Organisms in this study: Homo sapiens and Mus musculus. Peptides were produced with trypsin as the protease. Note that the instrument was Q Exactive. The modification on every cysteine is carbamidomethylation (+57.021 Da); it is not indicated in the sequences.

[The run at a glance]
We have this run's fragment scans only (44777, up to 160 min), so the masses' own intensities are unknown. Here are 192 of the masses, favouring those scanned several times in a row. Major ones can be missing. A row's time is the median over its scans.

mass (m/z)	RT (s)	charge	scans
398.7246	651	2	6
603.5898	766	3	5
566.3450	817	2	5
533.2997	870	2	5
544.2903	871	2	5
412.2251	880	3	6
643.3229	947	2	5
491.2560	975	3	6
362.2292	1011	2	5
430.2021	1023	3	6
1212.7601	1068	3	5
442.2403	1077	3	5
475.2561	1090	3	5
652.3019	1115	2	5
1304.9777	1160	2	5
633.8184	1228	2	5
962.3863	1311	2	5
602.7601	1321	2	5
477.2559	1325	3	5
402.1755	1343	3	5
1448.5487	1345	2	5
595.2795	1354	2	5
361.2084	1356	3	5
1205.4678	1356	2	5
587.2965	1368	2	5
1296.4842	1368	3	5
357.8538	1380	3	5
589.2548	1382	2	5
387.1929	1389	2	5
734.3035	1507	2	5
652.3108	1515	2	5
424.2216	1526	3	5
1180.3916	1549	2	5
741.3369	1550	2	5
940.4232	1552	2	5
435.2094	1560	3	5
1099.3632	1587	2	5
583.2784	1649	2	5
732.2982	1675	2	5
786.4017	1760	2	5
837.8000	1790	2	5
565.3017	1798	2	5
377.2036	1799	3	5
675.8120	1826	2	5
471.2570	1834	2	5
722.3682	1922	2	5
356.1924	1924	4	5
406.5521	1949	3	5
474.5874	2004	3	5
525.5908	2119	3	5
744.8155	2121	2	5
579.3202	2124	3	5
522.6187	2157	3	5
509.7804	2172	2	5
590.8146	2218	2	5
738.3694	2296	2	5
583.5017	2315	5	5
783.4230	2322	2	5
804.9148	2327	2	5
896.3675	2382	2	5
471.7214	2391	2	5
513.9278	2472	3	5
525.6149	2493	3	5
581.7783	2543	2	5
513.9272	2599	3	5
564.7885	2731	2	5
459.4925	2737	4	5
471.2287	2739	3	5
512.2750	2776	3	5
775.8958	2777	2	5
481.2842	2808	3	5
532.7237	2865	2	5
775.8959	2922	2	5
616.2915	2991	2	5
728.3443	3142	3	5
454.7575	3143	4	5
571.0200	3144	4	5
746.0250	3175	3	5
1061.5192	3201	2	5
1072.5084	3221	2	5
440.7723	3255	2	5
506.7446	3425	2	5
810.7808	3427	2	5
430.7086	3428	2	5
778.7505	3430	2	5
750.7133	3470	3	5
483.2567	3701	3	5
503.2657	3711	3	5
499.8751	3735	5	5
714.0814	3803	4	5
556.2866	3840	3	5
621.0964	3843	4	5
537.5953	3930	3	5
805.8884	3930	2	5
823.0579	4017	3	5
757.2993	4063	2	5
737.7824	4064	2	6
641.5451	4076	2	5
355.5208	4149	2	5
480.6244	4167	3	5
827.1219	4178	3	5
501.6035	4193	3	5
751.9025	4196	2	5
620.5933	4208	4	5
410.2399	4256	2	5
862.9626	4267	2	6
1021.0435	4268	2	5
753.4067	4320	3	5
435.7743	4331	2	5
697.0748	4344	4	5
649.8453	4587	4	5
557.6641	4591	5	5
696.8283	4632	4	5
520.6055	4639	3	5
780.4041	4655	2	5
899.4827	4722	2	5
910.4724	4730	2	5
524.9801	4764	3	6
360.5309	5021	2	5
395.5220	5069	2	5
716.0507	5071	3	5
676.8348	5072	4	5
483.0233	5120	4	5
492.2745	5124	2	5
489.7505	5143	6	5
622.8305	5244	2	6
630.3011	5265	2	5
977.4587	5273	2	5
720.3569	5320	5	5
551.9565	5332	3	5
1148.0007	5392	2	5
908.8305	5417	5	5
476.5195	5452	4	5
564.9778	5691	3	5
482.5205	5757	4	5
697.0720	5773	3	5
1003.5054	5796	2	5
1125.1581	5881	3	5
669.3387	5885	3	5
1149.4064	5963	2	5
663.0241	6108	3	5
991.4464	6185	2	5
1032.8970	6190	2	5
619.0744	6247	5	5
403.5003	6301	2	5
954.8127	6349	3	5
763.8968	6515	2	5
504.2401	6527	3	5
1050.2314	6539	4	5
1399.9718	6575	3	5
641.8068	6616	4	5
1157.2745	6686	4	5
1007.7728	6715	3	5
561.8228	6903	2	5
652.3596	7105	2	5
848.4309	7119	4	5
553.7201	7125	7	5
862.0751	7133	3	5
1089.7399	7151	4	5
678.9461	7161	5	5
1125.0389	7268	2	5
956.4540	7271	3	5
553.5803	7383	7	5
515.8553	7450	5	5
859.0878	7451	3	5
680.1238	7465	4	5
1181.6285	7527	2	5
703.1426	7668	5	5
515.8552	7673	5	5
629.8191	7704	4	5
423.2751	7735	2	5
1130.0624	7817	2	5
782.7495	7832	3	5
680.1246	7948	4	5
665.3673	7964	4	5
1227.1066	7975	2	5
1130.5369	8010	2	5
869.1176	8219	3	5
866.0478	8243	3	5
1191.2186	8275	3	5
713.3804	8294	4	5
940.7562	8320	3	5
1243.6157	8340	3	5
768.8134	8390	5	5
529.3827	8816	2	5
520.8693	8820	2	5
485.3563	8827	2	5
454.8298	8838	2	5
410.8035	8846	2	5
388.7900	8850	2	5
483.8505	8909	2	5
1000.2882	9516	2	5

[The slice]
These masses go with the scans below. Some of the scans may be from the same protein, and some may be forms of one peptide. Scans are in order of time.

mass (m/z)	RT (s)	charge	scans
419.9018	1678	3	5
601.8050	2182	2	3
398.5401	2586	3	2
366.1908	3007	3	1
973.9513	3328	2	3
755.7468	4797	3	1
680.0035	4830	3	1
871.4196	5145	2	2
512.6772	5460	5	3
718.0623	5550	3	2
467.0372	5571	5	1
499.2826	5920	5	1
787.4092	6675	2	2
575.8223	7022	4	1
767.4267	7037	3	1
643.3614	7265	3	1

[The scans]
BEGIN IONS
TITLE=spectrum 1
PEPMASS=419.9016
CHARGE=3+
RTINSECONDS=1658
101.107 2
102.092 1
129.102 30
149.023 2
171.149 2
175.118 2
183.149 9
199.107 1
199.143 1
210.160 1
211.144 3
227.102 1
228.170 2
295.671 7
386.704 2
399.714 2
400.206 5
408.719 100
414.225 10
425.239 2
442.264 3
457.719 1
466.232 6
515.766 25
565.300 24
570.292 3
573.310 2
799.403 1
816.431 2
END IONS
First choice: KVVDPETGRTR
Confidence: 99%
Peak labels: 101.107 is a1 | 171.149 is internal VV-CO | 175.118 is y1 | 199.107 is internal PE-CO | 199.143 is internal VV | 210.160 is b2-H2O | 211.144 is b2-NH3 | 227.102 is internal PE | 228.170 is b2 | 295.671 is y5++ | 399.714 is y7-H2O++ | 400.206 is y7-NH3++ | 408.719 is y7++ | 414.225 is parent-NH3+++ | 425.239 is b4-NH3 | 442.264 is b4 | 457.719 is y8-NH3++ | 466.232 is y8++ | 515.766 is y9++ | 565.300 is y10++ | 573.310 is y5-NH3 | 799.403 is y7-NH3 | 816.431 is y7

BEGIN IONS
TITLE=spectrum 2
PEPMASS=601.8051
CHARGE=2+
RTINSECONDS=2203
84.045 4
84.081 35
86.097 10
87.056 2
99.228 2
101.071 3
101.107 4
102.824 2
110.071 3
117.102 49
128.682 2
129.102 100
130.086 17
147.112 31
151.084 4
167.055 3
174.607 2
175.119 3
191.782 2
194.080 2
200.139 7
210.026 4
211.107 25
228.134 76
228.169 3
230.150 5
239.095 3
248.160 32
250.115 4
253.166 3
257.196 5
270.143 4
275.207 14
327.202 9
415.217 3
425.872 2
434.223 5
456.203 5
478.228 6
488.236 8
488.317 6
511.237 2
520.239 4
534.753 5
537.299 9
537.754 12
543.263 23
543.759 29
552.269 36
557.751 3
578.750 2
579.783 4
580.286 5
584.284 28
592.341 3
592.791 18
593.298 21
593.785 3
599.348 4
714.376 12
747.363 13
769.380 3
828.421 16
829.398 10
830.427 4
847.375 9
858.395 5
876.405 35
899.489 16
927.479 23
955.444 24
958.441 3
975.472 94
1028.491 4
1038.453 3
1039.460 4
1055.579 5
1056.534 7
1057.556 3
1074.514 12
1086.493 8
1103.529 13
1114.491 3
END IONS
First choice: VQVEYKGETK and a sodium ion in place of a proton (+21.982 Da), position not fixed by the fragments
Confidence: 90%
Peak labels: 84.045 is immonium E-H2O | 84.081 is immonium K-NH3 | 101.071 is immonium Q | 101.107 is immonium K | 129.102 is y1-H2O | 130.086 is y1-NH3 | 147.112 is y1 | 200.139 is a2 | 211.107 is b2-NH3 | 228.134 is b2 | 230.150 is y2-H2O | 248.160 is y2 | 327.202 is b3 | 434.223 is y4 | 478.228 is b4 | 488.236 is y8++ | 520.239 is b9-NH3++ | 543.263 is y9-H2O++ | 543.759 is y9-NH3++ | 552.269 is y9++ | 769.380 is b6 | 858.395 is y7-H2O | 876.405 is y7 | 955.444 is b8 | 958.441 is y8-NH3 | 975.472 is y8 | 1039.460 is b9-NH3 | 1103.529 is y9

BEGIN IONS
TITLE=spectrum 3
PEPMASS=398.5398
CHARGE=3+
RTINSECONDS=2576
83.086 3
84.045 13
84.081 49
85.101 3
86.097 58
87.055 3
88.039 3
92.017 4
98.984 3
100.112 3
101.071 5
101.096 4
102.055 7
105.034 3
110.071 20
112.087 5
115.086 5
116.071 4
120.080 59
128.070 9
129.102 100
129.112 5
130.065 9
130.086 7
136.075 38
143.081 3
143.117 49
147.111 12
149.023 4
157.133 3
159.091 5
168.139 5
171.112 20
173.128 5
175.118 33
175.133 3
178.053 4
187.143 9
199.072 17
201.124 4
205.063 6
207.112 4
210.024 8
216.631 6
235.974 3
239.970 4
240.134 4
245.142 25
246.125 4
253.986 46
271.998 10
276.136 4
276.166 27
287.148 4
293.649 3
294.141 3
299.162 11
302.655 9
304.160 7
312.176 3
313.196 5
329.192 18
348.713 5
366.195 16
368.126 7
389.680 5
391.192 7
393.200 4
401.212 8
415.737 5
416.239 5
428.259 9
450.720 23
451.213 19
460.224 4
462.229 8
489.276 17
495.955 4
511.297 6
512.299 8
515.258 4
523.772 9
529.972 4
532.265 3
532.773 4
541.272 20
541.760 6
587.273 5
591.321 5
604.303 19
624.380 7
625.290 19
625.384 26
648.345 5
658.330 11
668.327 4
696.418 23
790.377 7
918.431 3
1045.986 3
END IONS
First choice: FKQWN(deam)GKER
Confidence: 99%
Peak labels: 84.045 is immonium E-H2O | 84.081 is immonium K-NH3 | 101.071 is immonium Q | 102.055 is immonium E | 112.087 is immonium R-NH3 | 120.080 is immonium F | 129.112 is immonium R | 159.091 is immonium W | 175.118 is y1 | 216.631 is y3++ | 245.142 is y4++ | 276.166 is b2 | 293.649 is y5-H2O++ | 294.141 is y5-NH3++ | 302.655 is y5++ | 304.160 is y2 | 450.720 is y7-H2O++ | 451.213 is y7-NH3++ | 489.276 is y4 | 515.258 is y8-NH3++ | 523.772 is y8++ | 587.273 is y5-NH3 | 604.303 is y5 | 790.377 is y6 | 918.431 is y7

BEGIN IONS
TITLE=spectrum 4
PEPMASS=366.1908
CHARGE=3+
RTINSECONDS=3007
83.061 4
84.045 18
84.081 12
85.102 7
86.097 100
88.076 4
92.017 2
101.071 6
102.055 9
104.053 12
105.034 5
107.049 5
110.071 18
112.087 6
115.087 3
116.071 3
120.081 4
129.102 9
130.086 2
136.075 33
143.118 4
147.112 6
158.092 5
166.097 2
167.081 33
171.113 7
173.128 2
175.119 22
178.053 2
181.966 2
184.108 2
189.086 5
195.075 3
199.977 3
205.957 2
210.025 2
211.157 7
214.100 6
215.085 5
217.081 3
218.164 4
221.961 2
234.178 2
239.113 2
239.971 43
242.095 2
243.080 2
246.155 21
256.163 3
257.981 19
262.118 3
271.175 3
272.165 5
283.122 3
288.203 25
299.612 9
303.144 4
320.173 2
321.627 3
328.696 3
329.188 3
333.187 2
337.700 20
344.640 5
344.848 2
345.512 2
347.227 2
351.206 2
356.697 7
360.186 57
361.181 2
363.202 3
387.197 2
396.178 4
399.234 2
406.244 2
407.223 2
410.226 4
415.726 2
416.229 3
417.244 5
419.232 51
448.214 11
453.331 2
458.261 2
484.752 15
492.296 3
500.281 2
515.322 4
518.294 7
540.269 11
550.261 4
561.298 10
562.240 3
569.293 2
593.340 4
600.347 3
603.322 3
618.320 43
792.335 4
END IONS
First choice: QMYRTEIR
Confidence: 99%
Peak labels: 84.045 is immonium E-H2O | 86.097 is immonium L/I | 101.071 is a1 | 102.055 is immonium E | 104.053 is immonium M | 112.087 is immonium R-NH3 | 136.075 is immonium Y | 158.092 is y1-NH3 | 175.119 is y1 | 242.095 is b2-H2O | 243.080 is b2-NH3 | 271.175 is y2-NH3 | 288.203 is y2 | 320.173 is internal YR | 328.696 is y5-H2O++ | 329.188 is y5-NH3++ | 337.700 is y5++ | 360.186 is parent-H2O+++ | 387.197 is internal RTE | 396.178 is b6-H2O++ | 399.234 is y3-H2O | 410.226 is y6-H2O++ | 417.244 is y3 | 419.232 is y6++ | 484.752 is y7++ | 500.281 is y4-H2O | 518.294 is y4 | 550.261 is internal YRTE | 562.240 is b4-NH3 | 792.335 is b6-NH3

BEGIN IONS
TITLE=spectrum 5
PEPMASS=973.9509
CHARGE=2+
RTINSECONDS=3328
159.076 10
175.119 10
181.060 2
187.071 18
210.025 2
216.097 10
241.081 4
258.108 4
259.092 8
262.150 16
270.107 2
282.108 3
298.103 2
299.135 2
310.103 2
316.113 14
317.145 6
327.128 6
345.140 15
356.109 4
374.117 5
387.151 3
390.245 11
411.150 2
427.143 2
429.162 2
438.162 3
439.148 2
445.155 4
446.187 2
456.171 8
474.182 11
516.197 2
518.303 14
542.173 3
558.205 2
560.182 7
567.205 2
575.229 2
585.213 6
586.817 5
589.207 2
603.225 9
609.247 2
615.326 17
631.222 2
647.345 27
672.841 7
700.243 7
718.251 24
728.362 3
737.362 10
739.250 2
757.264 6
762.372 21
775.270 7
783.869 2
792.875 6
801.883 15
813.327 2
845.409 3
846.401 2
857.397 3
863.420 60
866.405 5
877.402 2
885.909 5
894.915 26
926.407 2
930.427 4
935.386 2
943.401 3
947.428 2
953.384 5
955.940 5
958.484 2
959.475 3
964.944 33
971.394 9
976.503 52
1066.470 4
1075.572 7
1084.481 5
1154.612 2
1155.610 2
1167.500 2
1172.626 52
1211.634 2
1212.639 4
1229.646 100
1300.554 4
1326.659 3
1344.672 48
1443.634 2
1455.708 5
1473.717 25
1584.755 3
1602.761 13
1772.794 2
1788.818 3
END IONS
First choice: SAGEEEDGPVLTDEQKSR
Confidence: 99%
Peak labels: 159.076 is b2 | 175.119 is y1 | 187.071 is internal GE | 216.097 is b3 | 241.081 is internal EE-H2O | 258.108 is internal EQ | 259.092 is internal EE | 262.150 is y2 | 270.107 is internal DGP | 298.103 is internal GEE-H2O | 316.113 is internal GEE | 317.145 is a4 | 327.128 is b4-H2O | 345.140 is b4 | 356.109 is internal EED-H2O | 374.117 is internal EED | 387.151 is internal AGEE | 390.245 is y3 | 445.155 is internal GEEE | 446.187 is a5 | 456.171 is b5-H2O | 474.182 is b5 | 518.303 is y4 | 575.229 is a6 | 585.213 is b6-H2O | 586.817 is y10++ | 603.225 is b6 | 615.326 is y11++ | 647.345 is y5 | 672.841 is y12++ | 700.243 is b7-H2O | 718.251 is b7 | 728.362 is y13-H2O++ | 737.362 is y13++ | 757.264 is b8-H2O | 762.372 is y6 | 775.270 is b8 | 792.875 is y14-H2O++ | 801.883 is y14++ | 845.409 is y7-H2O | 846.401 is y7-NH3 | 857.397 is y15-H2O++ | 863.420 is y7 | 866.405 is y15++ | 885.909 is y16-H2O++ | 894.915 is y16++ | 930.427 is y17++ | 943.401 is a10 | 953.384 is b10-H2O | 959.475 is y8-NH3 | 964.944 is parent-H2O++ | 971.394 is b10 | 976.503 is y8 | 1066.470 is b11-H2O | 1075.572 is y9 | 1084.481 is b11 | 1154.612 is y10-H2O | 1155.610 is y10-H2O M+1 | 1172.626 is y10 | 1211.634 is y11-H2O | 1229.646 is y11 | 1300.554 is b13 | 1326.659 is y12-H2O | 1344.672 is y12 | 1455.708 is y13-H2O | 1473.717 is y13 | 1584.755 is y14-H2O | 1602.761 is y14 | 1772.794 is b17 | 1788.818 is y16

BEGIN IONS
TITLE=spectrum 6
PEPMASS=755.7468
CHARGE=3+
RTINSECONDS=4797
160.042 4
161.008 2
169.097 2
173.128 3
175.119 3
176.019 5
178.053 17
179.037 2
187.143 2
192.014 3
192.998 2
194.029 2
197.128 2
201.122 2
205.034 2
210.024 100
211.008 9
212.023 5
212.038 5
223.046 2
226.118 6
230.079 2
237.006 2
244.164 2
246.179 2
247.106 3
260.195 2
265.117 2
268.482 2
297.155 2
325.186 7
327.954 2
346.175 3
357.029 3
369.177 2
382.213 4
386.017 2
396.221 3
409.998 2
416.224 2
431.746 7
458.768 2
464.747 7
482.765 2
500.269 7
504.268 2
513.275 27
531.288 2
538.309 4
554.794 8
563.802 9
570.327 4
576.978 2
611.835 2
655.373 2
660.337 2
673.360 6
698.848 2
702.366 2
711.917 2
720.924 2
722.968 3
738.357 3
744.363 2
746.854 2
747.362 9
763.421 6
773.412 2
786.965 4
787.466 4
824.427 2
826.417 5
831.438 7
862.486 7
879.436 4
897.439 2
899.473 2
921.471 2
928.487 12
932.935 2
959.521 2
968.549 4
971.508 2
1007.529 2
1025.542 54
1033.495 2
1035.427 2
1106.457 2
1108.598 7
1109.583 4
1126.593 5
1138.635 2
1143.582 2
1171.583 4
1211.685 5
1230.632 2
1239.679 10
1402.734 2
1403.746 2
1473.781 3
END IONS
First choice: SLYSFINISVIKFQSQIM(ox)K isolated at M+3
Confidence: 45%
Next best: anything else (55%)
Peak labels: 173.128 is a2 | 201.122 is b2 | 346.175 is b3-H2O | 504.268 is y8-H2O++ | 513.275 is y8++ | 879.436 is y7-H2O | 897.439 is y7 | 921.471 is b8-NH3 | 928.487 is b16++ | 1007.529 is b9-H2O | 1025.542 is b9 | 1138.635 is y9

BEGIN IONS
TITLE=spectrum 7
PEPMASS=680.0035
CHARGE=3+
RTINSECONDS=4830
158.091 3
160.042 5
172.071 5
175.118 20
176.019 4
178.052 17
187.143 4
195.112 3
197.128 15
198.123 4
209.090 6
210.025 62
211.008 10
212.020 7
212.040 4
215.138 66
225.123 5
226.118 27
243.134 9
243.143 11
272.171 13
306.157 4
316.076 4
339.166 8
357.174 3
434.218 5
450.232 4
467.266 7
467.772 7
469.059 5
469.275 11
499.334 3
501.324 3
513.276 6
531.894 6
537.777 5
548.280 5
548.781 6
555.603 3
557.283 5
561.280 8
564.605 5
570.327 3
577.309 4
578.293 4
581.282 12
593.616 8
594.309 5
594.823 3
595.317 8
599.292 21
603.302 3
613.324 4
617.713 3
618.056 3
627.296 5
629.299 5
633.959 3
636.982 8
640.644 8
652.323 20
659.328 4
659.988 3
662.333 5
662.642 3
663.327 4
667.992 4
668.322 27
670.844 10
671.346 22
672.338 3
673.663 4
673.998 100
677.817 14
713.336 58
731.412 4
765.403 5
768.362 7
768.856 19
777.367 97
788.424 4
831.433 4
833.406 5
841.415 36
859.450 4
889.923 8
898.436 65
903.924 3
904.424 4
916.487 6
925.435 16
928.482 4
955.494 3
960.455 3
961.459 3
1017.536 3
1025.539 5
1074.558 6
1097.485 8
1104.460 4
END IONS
First choice: EINKQATRGDCLAFQMR
Confidence: 99%
Peak labels: 158.091 is y1-NH3 | 175.118 is y1 | 215.138 is a2 | 225.123 is b2-H2O | 243.134 is b2 | 243.143 is b4++ | 306.157 is y2 | 339.166 is b3-H2O | 357.174 is b3 | 434.218 is y3 | 467.266 is b4-H2O | 548.280 is b10-H2O++ | 548.781 is b10-H2O++ M+1 | 557.283 is b10++ | 561.280 is y14+++ | 581.282 is y4 | 595.317 is b5-H2O | 599.292 is y15+++ | 613.324 is b5 | 627.296 is y10++ | 652.323 is y5 | 673.998 is parent-H2O+++ | 677.817 is y11++ | 713.336 is y12++ | 765.403 is y6 | 768.362 is y13-H2O++ | 768.856 is y13-NH3++ | 777.367 is y13++ | 841.415 is y14++ | 889.923 is y15-NH3++ | 898.436 is y15++ | 925.435 is y7 | 1097.485 is y9

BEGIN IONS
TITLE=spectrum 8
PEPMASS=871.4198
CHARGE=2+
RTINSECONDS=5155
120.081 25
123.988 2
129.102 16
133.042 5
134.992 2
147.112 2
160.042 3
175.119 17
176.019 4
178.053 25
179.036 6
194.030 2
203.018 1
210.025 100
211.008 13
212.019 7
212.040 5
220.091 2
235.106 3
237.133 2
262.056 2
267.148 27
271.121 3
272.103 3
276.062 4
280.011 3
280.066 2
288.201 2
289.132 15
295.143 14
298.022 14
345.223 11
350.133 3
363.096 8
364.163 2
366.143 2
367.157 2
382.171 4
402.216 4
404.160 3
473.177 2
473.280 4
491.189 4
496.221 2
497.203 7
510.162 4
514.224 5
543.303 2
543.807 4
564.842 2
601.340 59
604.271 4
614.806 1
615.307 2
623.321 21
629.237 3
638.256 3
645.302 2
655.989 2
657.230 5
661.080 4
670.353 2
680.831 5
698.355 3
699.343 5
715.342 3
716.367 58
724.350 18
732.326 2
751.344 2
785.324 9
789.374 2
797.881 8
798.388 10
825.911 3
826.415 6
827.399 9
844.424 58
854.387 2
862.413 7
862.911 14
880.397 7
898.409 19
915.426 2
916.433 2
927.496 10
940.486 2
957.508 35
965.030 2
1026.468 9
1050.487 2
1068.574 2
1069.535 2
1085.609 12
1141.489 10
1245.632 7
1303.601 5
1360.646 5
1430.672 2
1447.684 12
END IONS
First choice: FFSDCKIQN(deam)GAQGIR
Confidence: 99%
Peak labels: 120.081 is immonium F | 133.042 is immonium C(cam) | 175.119 is y1 | 235.106 is internal FS | 267.148 is a2 | 276.062 is internal DC | 288.201 is y2 | 289.132 is internal CK | 295.143 is b2 | 345.223 is y3 | 350.133 is internal FSD | 363.096 is internal SDC | 364.163 is b3-H2O | 382.171 is b3 | 402.216 is internal CKI | 404.160 is internal DCK | 473.280 is y4 | 491.189 is internal SDCK | 497.203 is b4 | 510.162 is internal FSDC | 543.303 is y10++ | 601.340 is y6 | 614.806 is y11-NH3++ | 615.307 is y11-NH3++ M+1 | 623.321 is y11++ | 629.237 is a5 | 657.230 is b5 | 680.831 is y12++ | 699.343 is y7-NH3 | 715.342 is y13-H2O++ | 716.367 is y7 | 724.350 is y13++ | 785.324 is b6 | 789.374 is y14-NH3++ | 797.881 is y14++ | 798.388 is y14++ M+1 | 827.399 is y8-NH3 | 844.424 is y8 | 862.413 is parent-H2O++ | 862.911 is parent-NH3++ | 880.397 is b7-H2O | 898.409 is b7 | 940.486 is y9-NH3 | 957.508 is y9 | 1026.468 is b8 | 1068.574 is y10-NH3 | 1085.609 is y10 | 1141.489 is b9 | 1245.632 is y11 | 1360.646 is y12 | 1430.672 is y13-NH3 | 1447.684 is y13

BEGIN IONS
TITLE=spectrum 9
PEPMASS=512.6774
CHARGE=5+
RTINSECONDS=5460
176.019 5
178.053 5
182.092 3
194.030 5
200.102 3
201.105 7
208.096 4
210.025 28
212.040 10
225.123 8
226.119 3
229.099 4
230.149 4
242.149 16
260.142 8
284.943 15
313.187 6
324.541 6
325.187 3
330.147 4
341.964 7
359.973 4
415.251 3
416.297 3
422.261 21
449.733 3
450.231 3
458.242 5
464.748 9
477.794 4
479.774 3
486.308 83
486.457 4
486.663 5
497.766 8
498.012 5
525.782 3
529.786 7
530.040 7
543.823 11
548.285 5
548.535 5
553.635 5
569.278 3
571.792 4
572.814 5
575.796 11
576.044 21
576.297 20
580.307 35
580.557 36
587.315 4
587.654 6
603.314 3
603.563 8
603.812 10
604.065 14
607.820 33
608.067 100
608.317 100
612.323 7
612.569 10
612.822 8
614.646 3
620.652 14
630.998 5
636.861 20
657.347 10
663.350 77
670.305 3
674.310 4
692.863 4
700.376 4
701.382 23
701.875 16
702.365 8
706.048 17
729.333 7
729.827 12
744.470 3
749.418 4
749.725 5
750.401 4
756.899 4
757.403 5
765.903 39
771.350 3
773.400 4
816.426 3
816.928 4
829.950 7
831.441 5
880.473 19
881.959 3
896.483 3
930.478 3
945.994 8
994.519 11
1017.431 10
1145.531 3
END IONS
First choice: IQAMKPMTKEEWDARQSIIRK
Confidence: 99%
Peak labels: 225.123 is b2-NH3 | 242.149 is b2 | 313.187 is b3 | 324.541 is y8+++ | 330.147 is internal PMT | 416.297 is y3 | 458.242 is internal KPMT | 477.794 is y8-NH3++ | 486.308 is y8++ | 543.823 is y9++ | 553.635 is y13+++ | 587.315 is y14+++ | 587.654 is y14+++ M+1 | 630.998 is y15+++ | 636.861 is y10++ | 663.350 is y16+++ | 692.863 is y11-NH3++ | 701.382 is y11++ | 706.048 is y17+++ | 744.470 is y6 | 749.725 is y18+++ | 756.899 is y12-H2O++ | 757.403 is y12-H2O++ M+1 | 765.903 is y12++ | 773.400 is y19+++ | 829.950 is y13++ | 880.473 is y14++ | 945.994 is y15++ | 994.519 is y16++

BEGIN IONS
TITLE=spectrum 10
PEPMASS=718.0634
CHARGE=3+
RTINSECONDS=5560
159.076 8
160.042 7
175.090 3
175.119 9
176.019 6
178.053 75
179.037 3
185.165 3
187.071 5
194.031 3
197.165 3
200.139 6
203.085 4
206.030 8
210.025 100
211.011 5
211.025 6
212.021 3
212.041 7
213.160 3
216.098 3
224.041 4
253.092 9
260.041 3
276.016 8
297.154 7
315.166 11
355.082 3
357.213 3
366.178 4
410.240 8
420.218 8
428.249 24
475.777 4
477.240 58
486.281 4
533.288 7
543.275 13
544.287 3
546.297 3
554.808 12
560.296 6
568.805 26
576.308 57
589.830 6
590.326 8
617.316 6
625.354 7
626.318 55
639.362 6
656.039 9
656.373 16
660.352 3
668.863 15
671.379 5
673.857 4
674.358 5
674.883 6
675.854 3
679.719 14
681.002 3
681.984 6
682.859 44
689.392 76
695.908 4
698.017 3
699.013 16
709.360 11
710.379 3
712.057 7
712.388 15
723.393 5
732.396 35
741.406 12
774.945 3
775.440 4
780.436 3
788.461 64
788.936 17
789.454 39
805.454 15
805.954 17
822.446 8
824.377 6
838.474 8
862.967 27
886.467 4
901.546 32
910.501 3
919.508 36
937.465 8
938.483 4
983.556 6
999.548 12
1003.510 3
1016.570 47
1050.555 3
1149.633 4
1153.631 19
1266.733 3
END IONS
First choice: DAKLDKSQIHDIVLVGGSTR
Confidence: 99%
Peak labels: 159.076 is a2 | 175.119 is y1 | 185.165 is internal IV-CO | 187.071 is b2 | 200.139 is internal AK | 213.160 is internal IV | 216.098 is internal SQ | 253.092 is internal HD | 297.154 is b3-H2O | 315.166 is b3 | 357.213 is internal KLD | 366.178 is internal IHD | 410.240 is b4-H2O | 420.218 is y4 | 428.249 is b4 | 477.240 is y5 | 543.275 is b5 | 560.296 is b10-NH3++ | 568.805 is b10++ | 576.308 is y6 | 617.316 is b11-H2O++ | 625.354 is y12-NH3++ | 626.318 is b11++ | 656.039 is y18+++ | 656.373 is y18+++ M+1 | 673.857 is b12-H2O++ | 674.358 is b12-H2O++ M+1 | 679.719 is y19+++ | 682.859 is b12++ | 689.392 is y7 | 712.057 is parent-H2O+++ | 712.388 is parent-NH3+++ | 723.393 is b13-H2O++ | 732.396 is b13++ | 741.406 is y14++ | 788.461 is y8 | 788.936 is b14++ | 805.454 is y15++ | 805.954 is y15++ M+1 | 838.474 is b15++ | 862.967 is y16++ | 886.467 is b8 | 901.546 is y9 | 910.501 is y17-H2O++ | 919.508 is y17++ | 983.556 is y18++ | 999.548 is b9 | 1016.570 is y10 | 1153.631 is y11

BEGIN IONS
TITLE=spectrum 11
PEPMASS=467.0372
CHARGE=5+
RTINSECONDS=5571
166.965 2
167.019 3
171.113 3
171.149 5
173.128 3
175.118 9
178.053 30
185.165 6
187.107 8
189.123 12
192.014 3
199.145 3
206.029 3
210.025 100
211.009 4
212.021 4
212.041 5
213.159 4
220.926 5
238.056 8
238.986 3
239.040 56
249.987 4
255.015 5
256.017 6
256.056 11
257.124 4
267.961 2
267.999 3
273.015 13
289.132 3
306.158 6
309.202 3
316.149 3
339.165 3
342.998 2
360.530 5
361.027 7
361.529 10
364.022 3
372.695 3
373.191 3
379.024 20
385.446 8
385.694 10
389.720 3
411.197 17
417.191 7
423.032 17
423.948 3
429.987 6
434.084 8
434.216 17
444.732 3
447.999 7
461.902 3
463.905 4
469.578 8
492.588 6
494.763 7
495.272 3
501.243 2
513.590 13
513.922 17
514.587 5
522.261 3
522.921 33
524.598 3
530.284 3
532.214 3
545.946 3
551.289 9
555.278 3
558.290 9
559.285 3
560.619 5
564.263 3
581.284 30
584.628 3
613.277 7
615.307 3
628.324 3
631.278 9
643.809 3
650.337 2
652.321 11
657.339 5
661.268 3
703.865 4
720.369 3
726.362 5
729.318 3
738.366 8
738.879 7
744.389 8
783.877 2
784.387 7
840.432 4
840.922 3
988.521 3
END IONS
Relative to scan 7, this peptide measures about 293.16 Da heavier. Recurring here: scan 7's y1, y2, y3, y4 and y5. Moved by the same mass, divided by the ion's charge: scan 7's b3 to 650.337 (b5 here), b4++ to 389.720 (b6++ here), b10++ to 703.865 (b12++ here).
First choice: HREINKQATRGDCLAFQMR
Confidence: 99%
Peak labels: 175.118 is y1 | 289.132 is y2-NH3 | 306.158 is y2 | 389.720 is b6++ | 417.191 is y3-NH3 | 434.216 is y3 | 469.578 is b12+++ | 522.921 is b13+++ | 560.619 is b14+++ | 564.263 is y4-NH3 | 581.284 is y4 | 650.337 is b5 | 652.321 is y5 | 703.865 is b12++ | 783.877 is b13++

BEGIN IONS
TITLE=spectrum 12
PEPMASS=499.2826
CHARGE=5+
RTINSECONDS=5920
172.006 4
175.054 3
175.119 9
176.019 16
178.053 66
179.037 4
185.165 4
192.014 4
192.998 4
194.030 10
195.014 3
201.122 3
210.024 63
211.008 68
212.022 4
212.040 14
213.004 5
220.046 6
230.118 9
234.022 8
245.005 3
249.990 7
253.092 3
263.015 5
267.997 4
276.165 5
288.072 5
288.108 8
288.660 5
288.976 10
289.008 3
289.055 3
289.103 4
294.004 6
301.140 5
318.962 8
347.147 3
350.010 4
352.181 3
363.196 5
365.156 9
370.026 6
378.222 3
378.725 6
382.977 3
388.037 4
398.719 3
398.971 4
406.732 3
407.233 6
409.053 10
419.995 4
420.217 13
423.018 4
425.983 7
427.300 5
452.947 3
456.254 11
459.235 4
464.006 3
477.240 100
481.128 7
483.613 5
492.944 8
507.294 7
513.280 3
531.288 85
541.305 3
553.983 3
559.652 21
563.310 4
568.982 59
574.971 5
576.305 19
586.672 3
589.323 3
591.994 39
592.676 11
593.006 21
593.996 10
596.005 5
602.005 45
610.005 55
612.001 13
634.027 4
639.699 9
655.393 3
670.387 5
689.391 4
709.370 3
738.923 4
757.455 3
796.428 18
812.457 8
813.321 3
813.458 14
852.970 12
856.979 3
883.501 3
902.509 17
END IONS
Relative to scan 10, the neutral mass is about 340.21 Da heavier. The peaks in common include that scan's y1, y4, y5, y6 and y7. Moved by the same mass, divided by the ion's charge: scan 10's b5 to 883.501 (b8 here), b10++ to 738.923 (b13++ here), b11++ to 796.428 (b14++ here), b12++ to 852.970 (b15++ here), b13++ to 902.509 (b16++ here).
First choice: ALRDAKLDKSQIHDIVLVGGSTR
Confidence: 99%
Peak labels: 175.119 is y1 | 230.118 is y5-H2O++ | 276.165 is y2 | 288.660 is y6++ | 363.196 is y3 | 420.217 is y4 | 456.254 is b4 | 477.240 is y5 | 492.944 is b13+++ | 531.288 is b14+++ | 541.305 is b10-NH3++ | 568.982 is b15+++ | 576.305 is y6 | 602.005 is b16+++ | 639.699 is b17+++ | 655.393 is b6 | 670.387 is b12++ | 689.391 is y7 | 738.923 is b13++ | 796.428 is b14++ | 852.970 is b15++ | 883.501 is b8 | 902.509 is b16++

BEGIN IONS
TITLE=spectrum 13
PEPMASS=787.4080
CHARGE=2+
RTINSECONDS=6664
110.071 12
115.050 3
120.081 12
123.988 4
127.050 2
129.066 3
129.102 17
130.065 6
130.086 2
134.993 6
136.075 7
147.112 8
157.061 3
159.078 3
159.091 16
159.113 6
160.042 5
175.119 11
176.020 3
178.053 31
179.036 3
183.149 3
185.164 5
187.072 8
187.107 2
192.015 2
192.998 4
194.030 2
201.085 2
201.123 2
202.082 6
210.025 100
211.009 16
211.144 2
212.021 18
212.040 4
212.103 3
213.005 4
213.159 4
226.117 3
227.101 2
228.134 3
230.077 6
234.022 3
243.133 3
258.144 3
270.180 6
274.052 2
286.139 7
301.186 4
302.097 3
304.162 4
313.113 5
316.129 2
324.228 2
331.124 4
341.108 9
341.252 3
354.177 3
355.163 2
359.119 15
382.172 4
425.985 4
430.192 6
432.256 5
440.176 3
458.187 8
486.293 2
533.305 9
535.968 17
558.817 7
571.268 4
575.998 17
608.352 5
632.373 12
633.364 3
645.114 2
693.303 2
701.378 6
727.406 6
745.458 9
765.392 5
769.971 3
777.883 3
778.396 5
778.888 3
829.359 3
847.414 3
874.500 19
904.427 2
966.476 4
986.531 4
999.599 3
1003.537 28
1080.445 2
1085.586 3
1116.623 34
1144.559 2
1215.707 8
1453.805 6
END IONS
First choice: GDGEVLEEIVTKER
Confidence: 99%
Peak labels: 175.119 is y1 | 202.082 is a3 | 230.077 is b3 | 286.139 is internal GEV | 302.097 is internal DGE | 304.162 is y2 | 331.124 is a4 | 341.108 is b4-H2O | 359.119 is b4 | 430.192 is a5 | 432.256 is y3 | 440.176 is b5-H2O | 458.187 is b5 | 533.305 is y4 | 558.817 is y9++ | 571.268 is b6 | 608.352 is y10++ | 632.373 is y5 | 701.378 is y12++ | 745.458 is y6 | 778.396 is parent-H2O++ | 778.888 is parent-NH3++ | 829.359 is b8 | 874.500 is y7 | 1003.537 is y8 | 1116.623 is y9 | 1215.707 is y10

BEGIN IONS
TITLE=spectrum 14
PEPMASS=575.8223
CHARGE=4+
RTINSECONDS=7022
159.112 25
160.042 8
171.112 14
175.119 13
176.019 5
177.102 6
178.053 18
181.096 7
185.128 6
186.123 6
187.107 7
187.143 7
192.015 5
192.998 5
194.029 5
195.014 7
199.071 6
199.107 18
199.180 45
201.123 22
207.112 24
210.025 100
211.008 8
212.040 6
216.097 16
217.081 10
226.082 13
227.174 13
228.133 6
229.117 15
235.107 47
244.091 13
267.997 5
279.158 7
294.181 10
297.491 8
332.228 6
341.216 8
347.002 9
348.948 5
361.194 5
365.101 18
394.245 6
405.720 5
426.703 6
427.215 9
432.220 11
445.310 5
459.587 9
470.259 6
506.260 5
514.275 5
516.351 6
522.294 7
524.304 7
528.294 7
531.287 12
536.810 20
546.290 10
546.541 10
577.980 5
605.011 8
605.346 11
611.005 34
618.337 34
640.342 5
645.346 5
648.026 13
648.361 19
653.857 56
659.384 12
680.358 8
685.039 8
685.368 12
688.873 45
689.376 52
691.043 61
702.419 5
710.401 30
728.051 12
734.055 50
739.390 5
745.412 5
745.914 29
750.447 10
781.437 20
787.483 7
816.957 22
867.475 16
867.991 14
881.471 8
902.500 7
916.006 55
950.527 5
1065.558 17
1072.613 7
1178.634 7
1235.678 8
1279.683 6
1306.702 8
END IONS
First choice: IINEPTAAAIAYGLDKKVGAER
Confidence: 99%
Peak labels: 175.119 is y1 | 199.180 is a2 | 227.174 is b2 | 228.133 is internal VGA | 341.216 is b3 | 394.245 is y7++ | 432.220 is y4 | 470.259 is b4 | 528.294 is y10-NH3++ | 531.287 is y5 | 536.810 is y10++ | 611.005 is y18+++ | 618.337 is y11++ | 645.346 is y12-NH3++ | 653.857 is y12++ | 659.384 is y6 | 710.401 is y13++ | 739.390 is b7 | 745.914 is y14++ | 781.437 is y15++ | 787.483 is y7 | 816.957 is y16++ | 867.475 is y17++ | 881.471 is b9 | 902.500 is y8 | 916.006 is y18++ | 1072.613 is y10 | 1235.678 is y11 | 1306.702 is y12
Likely also present: YAIPTIDAEAYAIGKK/3 at m/z 575.31, with 235.107 is b2 | 332.228 is y3 | 445.310 is y4 | 516.351 is y5 | 546.290 is b5 | 750.447 is y7 | 950.527 is y9 | 1065.558 is y10 | 1178.634 is y11 | 1279.683 is y12

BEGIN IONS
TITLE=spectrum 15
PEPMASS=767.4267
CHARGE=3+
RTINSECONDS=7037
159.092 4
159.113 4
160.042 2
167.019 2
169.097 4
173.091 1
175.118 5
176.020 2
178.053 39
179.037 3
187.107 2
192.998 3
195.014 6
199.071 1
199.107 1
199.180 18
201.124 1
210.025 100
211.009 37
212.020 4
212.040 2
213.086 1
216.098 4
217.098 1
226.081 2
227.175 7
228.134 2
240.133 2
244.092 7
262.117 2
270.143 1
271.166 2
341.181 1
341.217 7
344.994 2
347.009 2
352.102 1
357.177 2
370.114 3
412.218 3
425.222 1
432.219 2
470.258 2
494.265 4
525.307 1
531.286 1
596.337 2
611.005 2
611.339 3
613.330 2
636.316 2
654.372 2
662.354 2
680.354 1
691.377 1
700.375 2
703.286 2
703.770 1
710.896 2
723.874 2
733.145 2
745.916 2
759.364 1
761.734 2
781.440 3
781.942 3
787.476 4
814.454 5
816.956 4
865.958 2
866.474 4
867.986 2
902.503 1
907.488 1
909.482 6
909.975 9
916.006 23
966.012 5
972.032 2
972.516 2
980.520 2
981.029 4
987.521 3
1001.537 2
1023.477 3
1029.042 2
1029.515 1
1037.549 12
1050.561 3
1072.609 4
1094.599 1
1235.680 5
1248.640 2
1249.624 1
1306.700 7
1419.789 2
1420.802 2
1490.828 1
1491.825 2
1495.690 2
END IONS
Same neutral mass as scan 14, in a different charge state and at about the same time. Recurring here: that scan's y8, y10, y11, y12, y14++, y15++, y16++ and y18++.
First choice: IINEPTAAAIAYGLDKKVGAER
Confidence: 99%
Peak labels: 175.118 is y1 | 199.180 is a2 | 227.175 is b2 | 228.134 is internal VGA | 270.143 is internal PTA | 341.181 is internal PTAA | 341.217 is b3 | 357.177 is internal INE | 412.218 is internal PTAAA | 432.219 is y4 | 470.258 is b4 | 531.286 is y5 | 745.916 is y14++ | 781.440 is y15++ | 781.942 is y15++ M+1 | 787.476 is y7 | 816.956 is y16++ | 902.503 is y8 | 907.488 is y18-NH3++ | 916.006 is y18++ | 980.520 is y19++ | 981.029 is y19++ M+1 | 1029.042 is y20-NH3++ | 1037.549 is y20++ | 1072.609 is y10 | 1235.680 is y11 | 1306.700 is y12 | 1419.789 is y13 | 1420.802 is y13 M+1 | 1490.828 is y14 | 1491.825 is y14 M+1

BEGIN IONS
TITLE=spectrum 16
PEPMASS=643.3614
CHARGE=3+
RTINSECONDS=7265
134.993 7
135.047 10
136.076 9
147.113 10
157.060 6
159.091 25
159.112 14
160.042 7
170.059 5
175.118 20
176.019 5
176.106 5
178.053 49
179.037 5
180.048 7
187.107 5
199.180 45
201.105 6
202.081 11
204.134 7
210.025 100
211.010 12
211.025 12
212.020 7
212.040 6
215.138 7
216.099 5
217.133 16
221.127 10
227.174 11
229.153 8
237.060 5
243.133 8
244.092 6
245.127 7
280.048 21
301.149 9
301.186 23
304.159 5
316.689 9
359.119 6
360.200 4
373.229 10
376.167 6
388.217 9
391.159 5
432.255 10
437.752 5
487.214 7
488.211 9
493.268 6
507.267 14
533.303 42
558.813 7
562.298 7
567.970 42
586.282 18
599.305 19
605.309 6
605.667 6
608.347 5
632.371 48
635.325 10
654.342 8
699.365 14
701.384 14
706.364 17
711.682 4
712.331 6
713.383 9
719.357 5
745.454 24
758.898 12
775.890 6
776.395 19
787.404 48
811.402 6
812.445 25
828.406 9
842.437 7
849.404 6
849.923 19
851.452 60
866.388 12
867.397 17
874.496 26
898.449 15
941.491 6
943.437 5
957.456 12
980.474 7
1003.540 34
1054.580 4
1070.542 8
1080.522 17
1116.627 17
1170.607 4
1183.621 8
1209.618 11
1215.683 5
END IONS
Compared with scan 13, this peptide measures about 354.26 Da heavier. Shared peaks include that scan's y6, y7, y8, y9, y9++, y10, y10++ and y12++. Shifted by that mass: that scan's b4 to 713.383 (b7 here), b5 to 812.445 (b8 here), b8 to 1183.621 (b11 here).
First choice: LIKGDGEVLEEIVTKER
Confidence: 99%
Peak labels: 175.118 is y1 | 199.180 is a2 | 227.174 is b2 | 301.149 is internal KGD | 304.159 is y2 | 316.689 is y5++ | 359.119 is internal GDGE | 373.229 is y6++ | 432.255 is y3 | 437.752 is y7++ | 493.268 is y8-H2O++ | 533.303 is y4 | 558.813 is y9++ | 567.970 is y15+++ | 605.667 is y16+++ | 608.347 is y10++ | 632.371 is y5 | 701.384 is y12++ | 713.383 is b7 | 745.454 is y6 | 758.898 is y13++ | 787.404 is y14++ | 812.445 is b8 | 842.437 is y15-H2O++ | 851.452 is y15++ | 874.496 is y7 | 1003.540 is y8 | 1054.580 is b10 | 1116.627 is y9 | 1183.621 is b11 | 1215.683 is y10

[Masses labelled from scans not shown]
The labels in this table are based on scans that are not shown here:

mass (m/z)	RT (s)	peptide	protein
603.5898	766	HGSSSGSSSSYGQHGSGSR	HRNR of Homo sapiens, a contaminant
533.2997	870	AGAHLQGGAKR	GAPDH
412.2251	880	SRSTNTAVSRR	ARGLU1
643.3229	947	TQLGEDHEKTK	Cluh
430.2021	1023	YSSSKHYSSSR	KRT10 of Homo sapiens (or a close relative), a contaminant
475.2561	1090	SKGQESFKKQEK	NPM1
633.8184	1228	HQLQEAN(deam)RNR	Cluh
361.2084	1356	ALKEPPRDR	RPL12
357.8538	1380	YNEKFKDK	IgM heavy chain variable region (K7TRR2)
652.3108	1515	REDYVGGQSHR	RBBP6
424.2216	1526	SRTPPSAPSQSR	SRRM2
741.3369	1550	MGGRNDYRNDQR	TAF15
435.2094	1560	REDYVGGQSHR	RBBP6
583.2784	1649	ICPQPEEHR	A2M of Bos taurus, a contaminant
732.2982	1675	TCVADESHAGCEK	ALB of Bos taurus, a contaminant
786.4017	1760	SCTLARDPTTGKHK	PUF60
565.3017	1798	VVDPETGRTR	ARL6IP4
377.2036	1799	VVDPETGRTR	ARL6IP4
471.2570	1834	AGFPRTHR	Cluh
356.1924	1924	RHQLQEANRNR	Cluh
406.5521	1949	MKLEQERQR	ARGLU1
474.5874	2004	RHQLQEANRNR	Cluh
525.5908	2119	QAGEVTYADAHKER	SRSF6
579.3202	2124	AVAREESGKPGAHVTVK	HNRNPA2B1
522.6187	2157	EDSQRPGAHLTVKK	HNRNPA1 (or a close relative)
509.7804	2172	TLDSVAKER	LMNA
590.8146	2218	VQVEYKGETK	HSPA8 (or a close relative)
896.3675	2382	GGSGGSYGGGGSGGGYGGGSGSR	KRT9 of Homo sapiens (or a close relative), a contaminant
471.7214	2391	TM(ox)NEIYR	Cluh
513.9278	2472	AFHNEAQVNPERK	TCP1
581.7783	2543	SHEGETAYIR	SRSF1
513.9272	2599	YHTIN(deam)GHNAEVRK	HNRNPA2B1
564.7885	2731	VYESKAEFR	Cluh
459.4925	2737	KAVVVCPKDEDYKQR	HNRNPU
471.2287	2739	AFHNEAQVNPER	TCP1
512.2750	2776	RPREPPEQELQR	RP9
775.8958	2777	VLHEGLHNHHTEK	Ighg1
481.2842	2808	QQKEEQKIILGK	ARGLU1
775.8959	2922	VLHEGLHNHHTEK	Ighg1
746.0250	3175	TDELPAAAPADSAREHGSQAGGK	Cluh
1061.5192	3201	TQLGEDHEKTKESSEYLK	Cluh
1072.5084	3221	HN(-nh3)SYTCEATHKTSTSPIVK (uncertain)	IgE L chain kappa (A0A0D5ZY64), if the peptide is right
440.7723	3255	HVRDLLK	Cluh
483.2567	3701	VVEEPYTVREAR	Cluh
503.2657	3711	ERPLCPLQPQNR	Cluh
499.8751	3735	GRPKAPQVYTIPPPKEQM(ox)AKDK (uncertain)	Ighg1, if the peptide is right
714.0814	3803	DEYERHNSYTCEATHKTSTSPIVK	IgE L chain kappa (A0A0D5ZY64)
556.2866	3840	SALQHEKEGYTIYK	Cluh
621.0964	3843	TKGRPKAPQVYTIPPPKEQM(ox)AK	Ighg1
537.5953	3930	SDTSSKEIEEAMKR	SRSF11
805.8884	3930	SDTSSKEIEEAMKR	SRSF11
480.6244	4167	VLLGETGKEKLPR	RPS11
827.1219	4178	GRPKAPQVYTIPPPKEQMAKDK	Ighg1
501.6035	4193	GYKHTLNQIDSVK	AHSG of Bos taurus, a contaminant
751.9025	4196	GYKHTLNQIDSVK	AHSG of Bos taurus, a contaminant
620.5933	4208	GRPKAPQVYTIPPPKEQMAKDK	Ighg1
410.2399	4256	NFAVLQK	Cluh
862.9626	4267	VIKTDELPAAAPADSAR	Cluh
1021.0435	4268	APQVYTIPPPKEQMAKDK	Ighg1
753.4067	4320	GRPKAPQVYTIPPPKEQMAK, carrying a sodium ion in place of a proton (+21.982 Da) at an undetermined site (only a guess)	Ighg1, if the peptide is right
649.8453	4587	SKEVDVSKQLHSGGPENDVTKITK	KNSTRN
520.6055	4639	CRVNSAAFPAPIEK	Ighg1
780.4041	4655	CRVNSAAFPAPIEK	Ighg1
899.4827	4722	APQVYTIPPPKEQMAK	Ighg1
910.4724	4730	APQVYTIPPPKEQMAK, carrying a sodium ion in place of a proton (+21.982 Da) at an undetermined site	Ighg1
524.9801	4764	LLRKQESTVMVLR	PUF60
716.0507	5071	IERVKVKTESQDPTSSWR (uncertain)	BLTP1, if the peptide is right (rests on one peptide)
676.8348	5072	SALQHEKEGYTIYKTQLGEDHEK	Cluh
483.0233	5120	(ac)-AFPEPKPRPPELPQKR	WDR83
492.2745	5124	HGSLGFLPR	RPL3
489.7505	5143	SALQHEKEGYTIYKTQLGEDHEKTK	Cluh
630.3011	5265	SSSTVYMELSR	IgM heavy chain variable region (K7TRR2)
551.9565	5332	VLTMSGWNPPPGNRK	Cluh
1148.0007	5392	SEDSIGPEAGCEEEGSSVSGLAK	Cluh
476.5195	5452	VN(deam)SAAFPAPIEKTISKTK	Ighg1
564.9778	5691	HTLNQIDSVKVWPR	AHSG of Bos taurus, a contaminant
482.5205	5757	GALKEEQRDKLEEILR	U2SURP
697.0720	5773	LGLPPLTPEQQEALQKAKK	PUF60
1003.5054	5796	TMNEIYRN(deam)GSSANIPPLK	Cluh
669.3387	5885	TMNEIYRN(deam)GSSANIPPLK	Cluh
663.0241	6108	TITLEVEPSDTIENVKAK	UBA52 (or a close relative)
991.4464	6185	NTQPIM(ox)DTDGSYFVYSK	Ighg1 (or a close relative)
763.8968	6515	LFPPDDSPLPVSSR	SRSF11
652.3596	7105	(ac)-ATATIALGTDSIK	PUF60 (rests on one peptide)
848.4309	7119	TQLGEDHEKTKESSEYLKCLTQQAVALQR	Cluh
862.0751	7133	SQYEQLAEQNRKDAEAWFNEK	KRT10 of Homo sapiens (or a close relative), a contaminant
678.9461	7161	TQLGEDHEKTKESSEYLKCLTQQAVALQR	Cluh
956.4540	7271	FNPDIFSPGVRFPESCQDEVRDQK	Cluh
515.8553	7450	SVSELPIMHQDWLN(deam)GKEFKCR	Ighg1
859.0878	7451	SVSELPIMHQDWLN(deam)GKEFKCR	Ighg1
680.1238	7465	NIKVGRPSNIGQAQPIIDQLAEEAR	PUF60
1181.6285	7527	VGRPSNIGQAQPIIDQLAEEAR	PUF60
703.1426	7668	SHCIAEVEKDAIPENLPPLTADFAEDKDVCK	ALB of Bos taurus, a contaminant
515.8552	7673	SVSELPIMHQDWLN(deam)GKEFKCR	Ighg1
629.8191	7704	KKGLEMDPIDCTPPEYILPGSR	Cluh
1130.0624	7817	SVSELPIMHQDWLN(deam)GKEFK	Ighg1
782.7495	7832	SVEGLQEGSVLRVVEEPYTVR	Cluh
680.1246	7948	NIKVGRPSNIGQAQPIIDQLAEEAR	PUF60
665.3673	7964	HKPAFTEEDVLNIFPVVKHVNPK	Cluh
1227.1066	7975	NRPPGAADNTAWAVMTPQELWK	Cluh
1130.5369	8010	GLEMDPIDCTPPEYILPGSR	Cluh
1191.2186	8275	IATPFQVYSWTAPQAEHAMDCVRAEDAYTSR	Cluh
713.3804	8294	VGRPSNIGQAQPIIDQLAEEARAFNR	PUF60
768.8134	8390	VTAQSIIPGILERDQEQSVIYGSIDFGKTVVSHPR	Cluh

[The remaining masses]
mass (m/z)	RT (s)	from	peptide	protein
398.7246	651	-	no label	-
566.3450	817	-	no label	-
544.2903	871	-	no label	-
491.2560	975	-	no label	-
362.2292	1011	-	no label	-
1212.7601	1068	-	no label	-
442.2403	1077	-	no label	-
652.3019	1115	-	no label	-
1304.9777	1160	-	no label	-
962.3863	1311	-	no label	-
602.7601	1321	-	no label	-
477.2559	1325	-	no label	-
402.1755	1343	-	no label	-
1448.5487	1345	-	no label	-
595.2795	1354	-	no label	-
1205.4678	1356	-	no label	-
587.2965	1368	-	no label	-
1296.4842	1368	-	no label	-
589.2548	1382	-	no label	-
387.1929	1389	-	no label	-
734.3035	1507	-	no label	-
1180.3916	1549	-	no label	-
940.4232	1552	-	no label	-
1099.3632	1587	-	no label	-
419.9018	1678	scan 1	KVVDPETGRTR	ARL6IP4
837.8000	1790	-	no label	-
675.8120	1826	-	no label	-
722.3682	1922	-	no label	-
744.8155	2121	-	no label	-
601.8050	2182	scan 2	VQVEYKGETK plus a sodium ion in place of a proton (+21.982 Da), site not determined	HSPA8 (or a close relative)
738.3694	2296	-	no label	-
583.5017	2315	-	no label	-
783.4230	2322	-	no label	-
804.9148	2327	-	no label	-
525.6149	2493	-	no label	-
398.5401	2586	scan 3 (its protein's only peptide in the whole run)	FKQWN(deam)GKER	AIFM1 (rests on one peptide)
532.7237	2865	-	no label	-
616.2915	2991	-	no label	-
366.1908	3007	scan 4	QMYRTEIR	RPL7
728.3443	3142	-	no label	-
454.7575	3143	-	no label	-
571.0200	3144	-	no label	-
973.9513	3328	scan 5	SAGEEEDGPVLTDEQKSR	ARL6IP4
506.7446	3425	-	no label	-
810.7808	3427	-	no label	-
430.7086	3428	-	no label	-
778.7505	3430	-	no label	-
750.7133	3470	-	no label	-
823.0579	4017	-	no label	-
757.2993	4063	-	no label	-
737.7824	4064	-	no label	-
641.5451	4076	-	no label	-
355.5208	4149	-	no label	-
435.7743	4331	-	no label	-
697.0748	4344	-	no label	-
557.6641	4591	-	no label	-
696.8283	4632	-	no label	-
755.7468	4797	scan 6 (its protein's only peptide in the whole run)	SLYSFINISVIKFQSQIM(ox)K isolated at M+3 (only a guess)	Uncharacterized protein (Q3TRG4), if the peptide is right (rests on one peptide)
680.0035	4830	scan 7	EINKQATRGDCLAFQMR	ARL6IP4
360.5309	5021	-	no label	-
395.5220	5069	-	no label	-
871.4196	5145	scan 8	FFSDCKIQN(deam)GAQGIR	HNRNPH1
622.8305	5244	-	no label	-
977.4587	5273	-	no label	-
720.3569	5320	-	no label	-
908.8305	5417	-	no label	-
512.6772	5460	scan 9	IQAMKPMTKEEWDARQSIIRK	ARL6IP4
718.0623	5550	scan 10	DAKLDKSQIHDIVLVGGSTR	HSPA8
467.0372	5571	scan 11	HREINKQATRGDCLAFQMR	ARL6IP4
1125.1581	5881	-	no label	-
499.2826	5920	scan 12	ALRDAKLDKSQIHDIVLVGGSTR	HSPA8
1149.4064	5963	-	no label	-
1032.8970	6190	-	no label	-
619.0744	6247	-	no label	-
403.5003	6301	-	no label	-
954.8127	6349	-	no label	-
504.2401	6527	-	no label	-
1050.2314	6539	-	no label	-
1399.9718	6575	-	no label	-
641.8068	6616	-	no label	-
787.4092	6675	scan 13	GDGEVLEEIVTKER	ARL6IP4
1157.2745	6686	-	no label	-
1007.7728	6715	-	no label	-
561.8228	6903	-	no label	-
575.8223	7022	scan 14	IINEPTAAAIAYGLDKKVGAER	HSPA8
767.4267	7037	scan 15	IINEPTAAAIAYGLDKKVGAER	HSPA8
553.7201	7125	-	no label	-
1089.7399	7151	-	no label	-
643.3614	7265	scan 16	LIKGDGEVLEEIVTKER	ARL6IP4
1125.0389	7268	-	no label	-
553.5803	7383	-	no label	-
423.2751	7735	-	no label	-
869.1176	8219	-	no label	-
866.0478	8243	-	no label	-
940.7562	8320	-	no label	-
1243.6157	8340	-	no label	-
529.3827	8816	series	probably a PEG-type polymer or detergent, one of a series with steps of C2H4O	-
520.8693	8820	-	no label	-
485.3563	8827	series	probably a PEG-type polymer or detergent, one of a series with steps of C2H4O	-
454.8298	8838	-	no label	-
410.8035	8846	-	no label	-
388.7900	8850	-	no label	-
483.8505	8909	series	probably a PEG-type polymer or detergent, one of a series with steps of C2H4O	-
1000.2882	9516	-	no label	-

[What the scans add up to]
- Scans 1, 5, 7, 9, 11, 13 and 16: 7 peptides of ADP-ribosylation factor-like protein 6-interacting protein 4 (ARL6IP4, Q66PJ3, Homo sapiens). These scans cover residues 148-232 of its 237 residues.
- Scans 2, 10, 12, 14 and 15: 4 peptides of Heat shock cognate 71 kDa protein (HSPA8, P11142, Homo sapiens). These scans cover residues 103-112, 172-193 and 320-342 of its 646 residues. 1 of the peptides could also come from a close relative.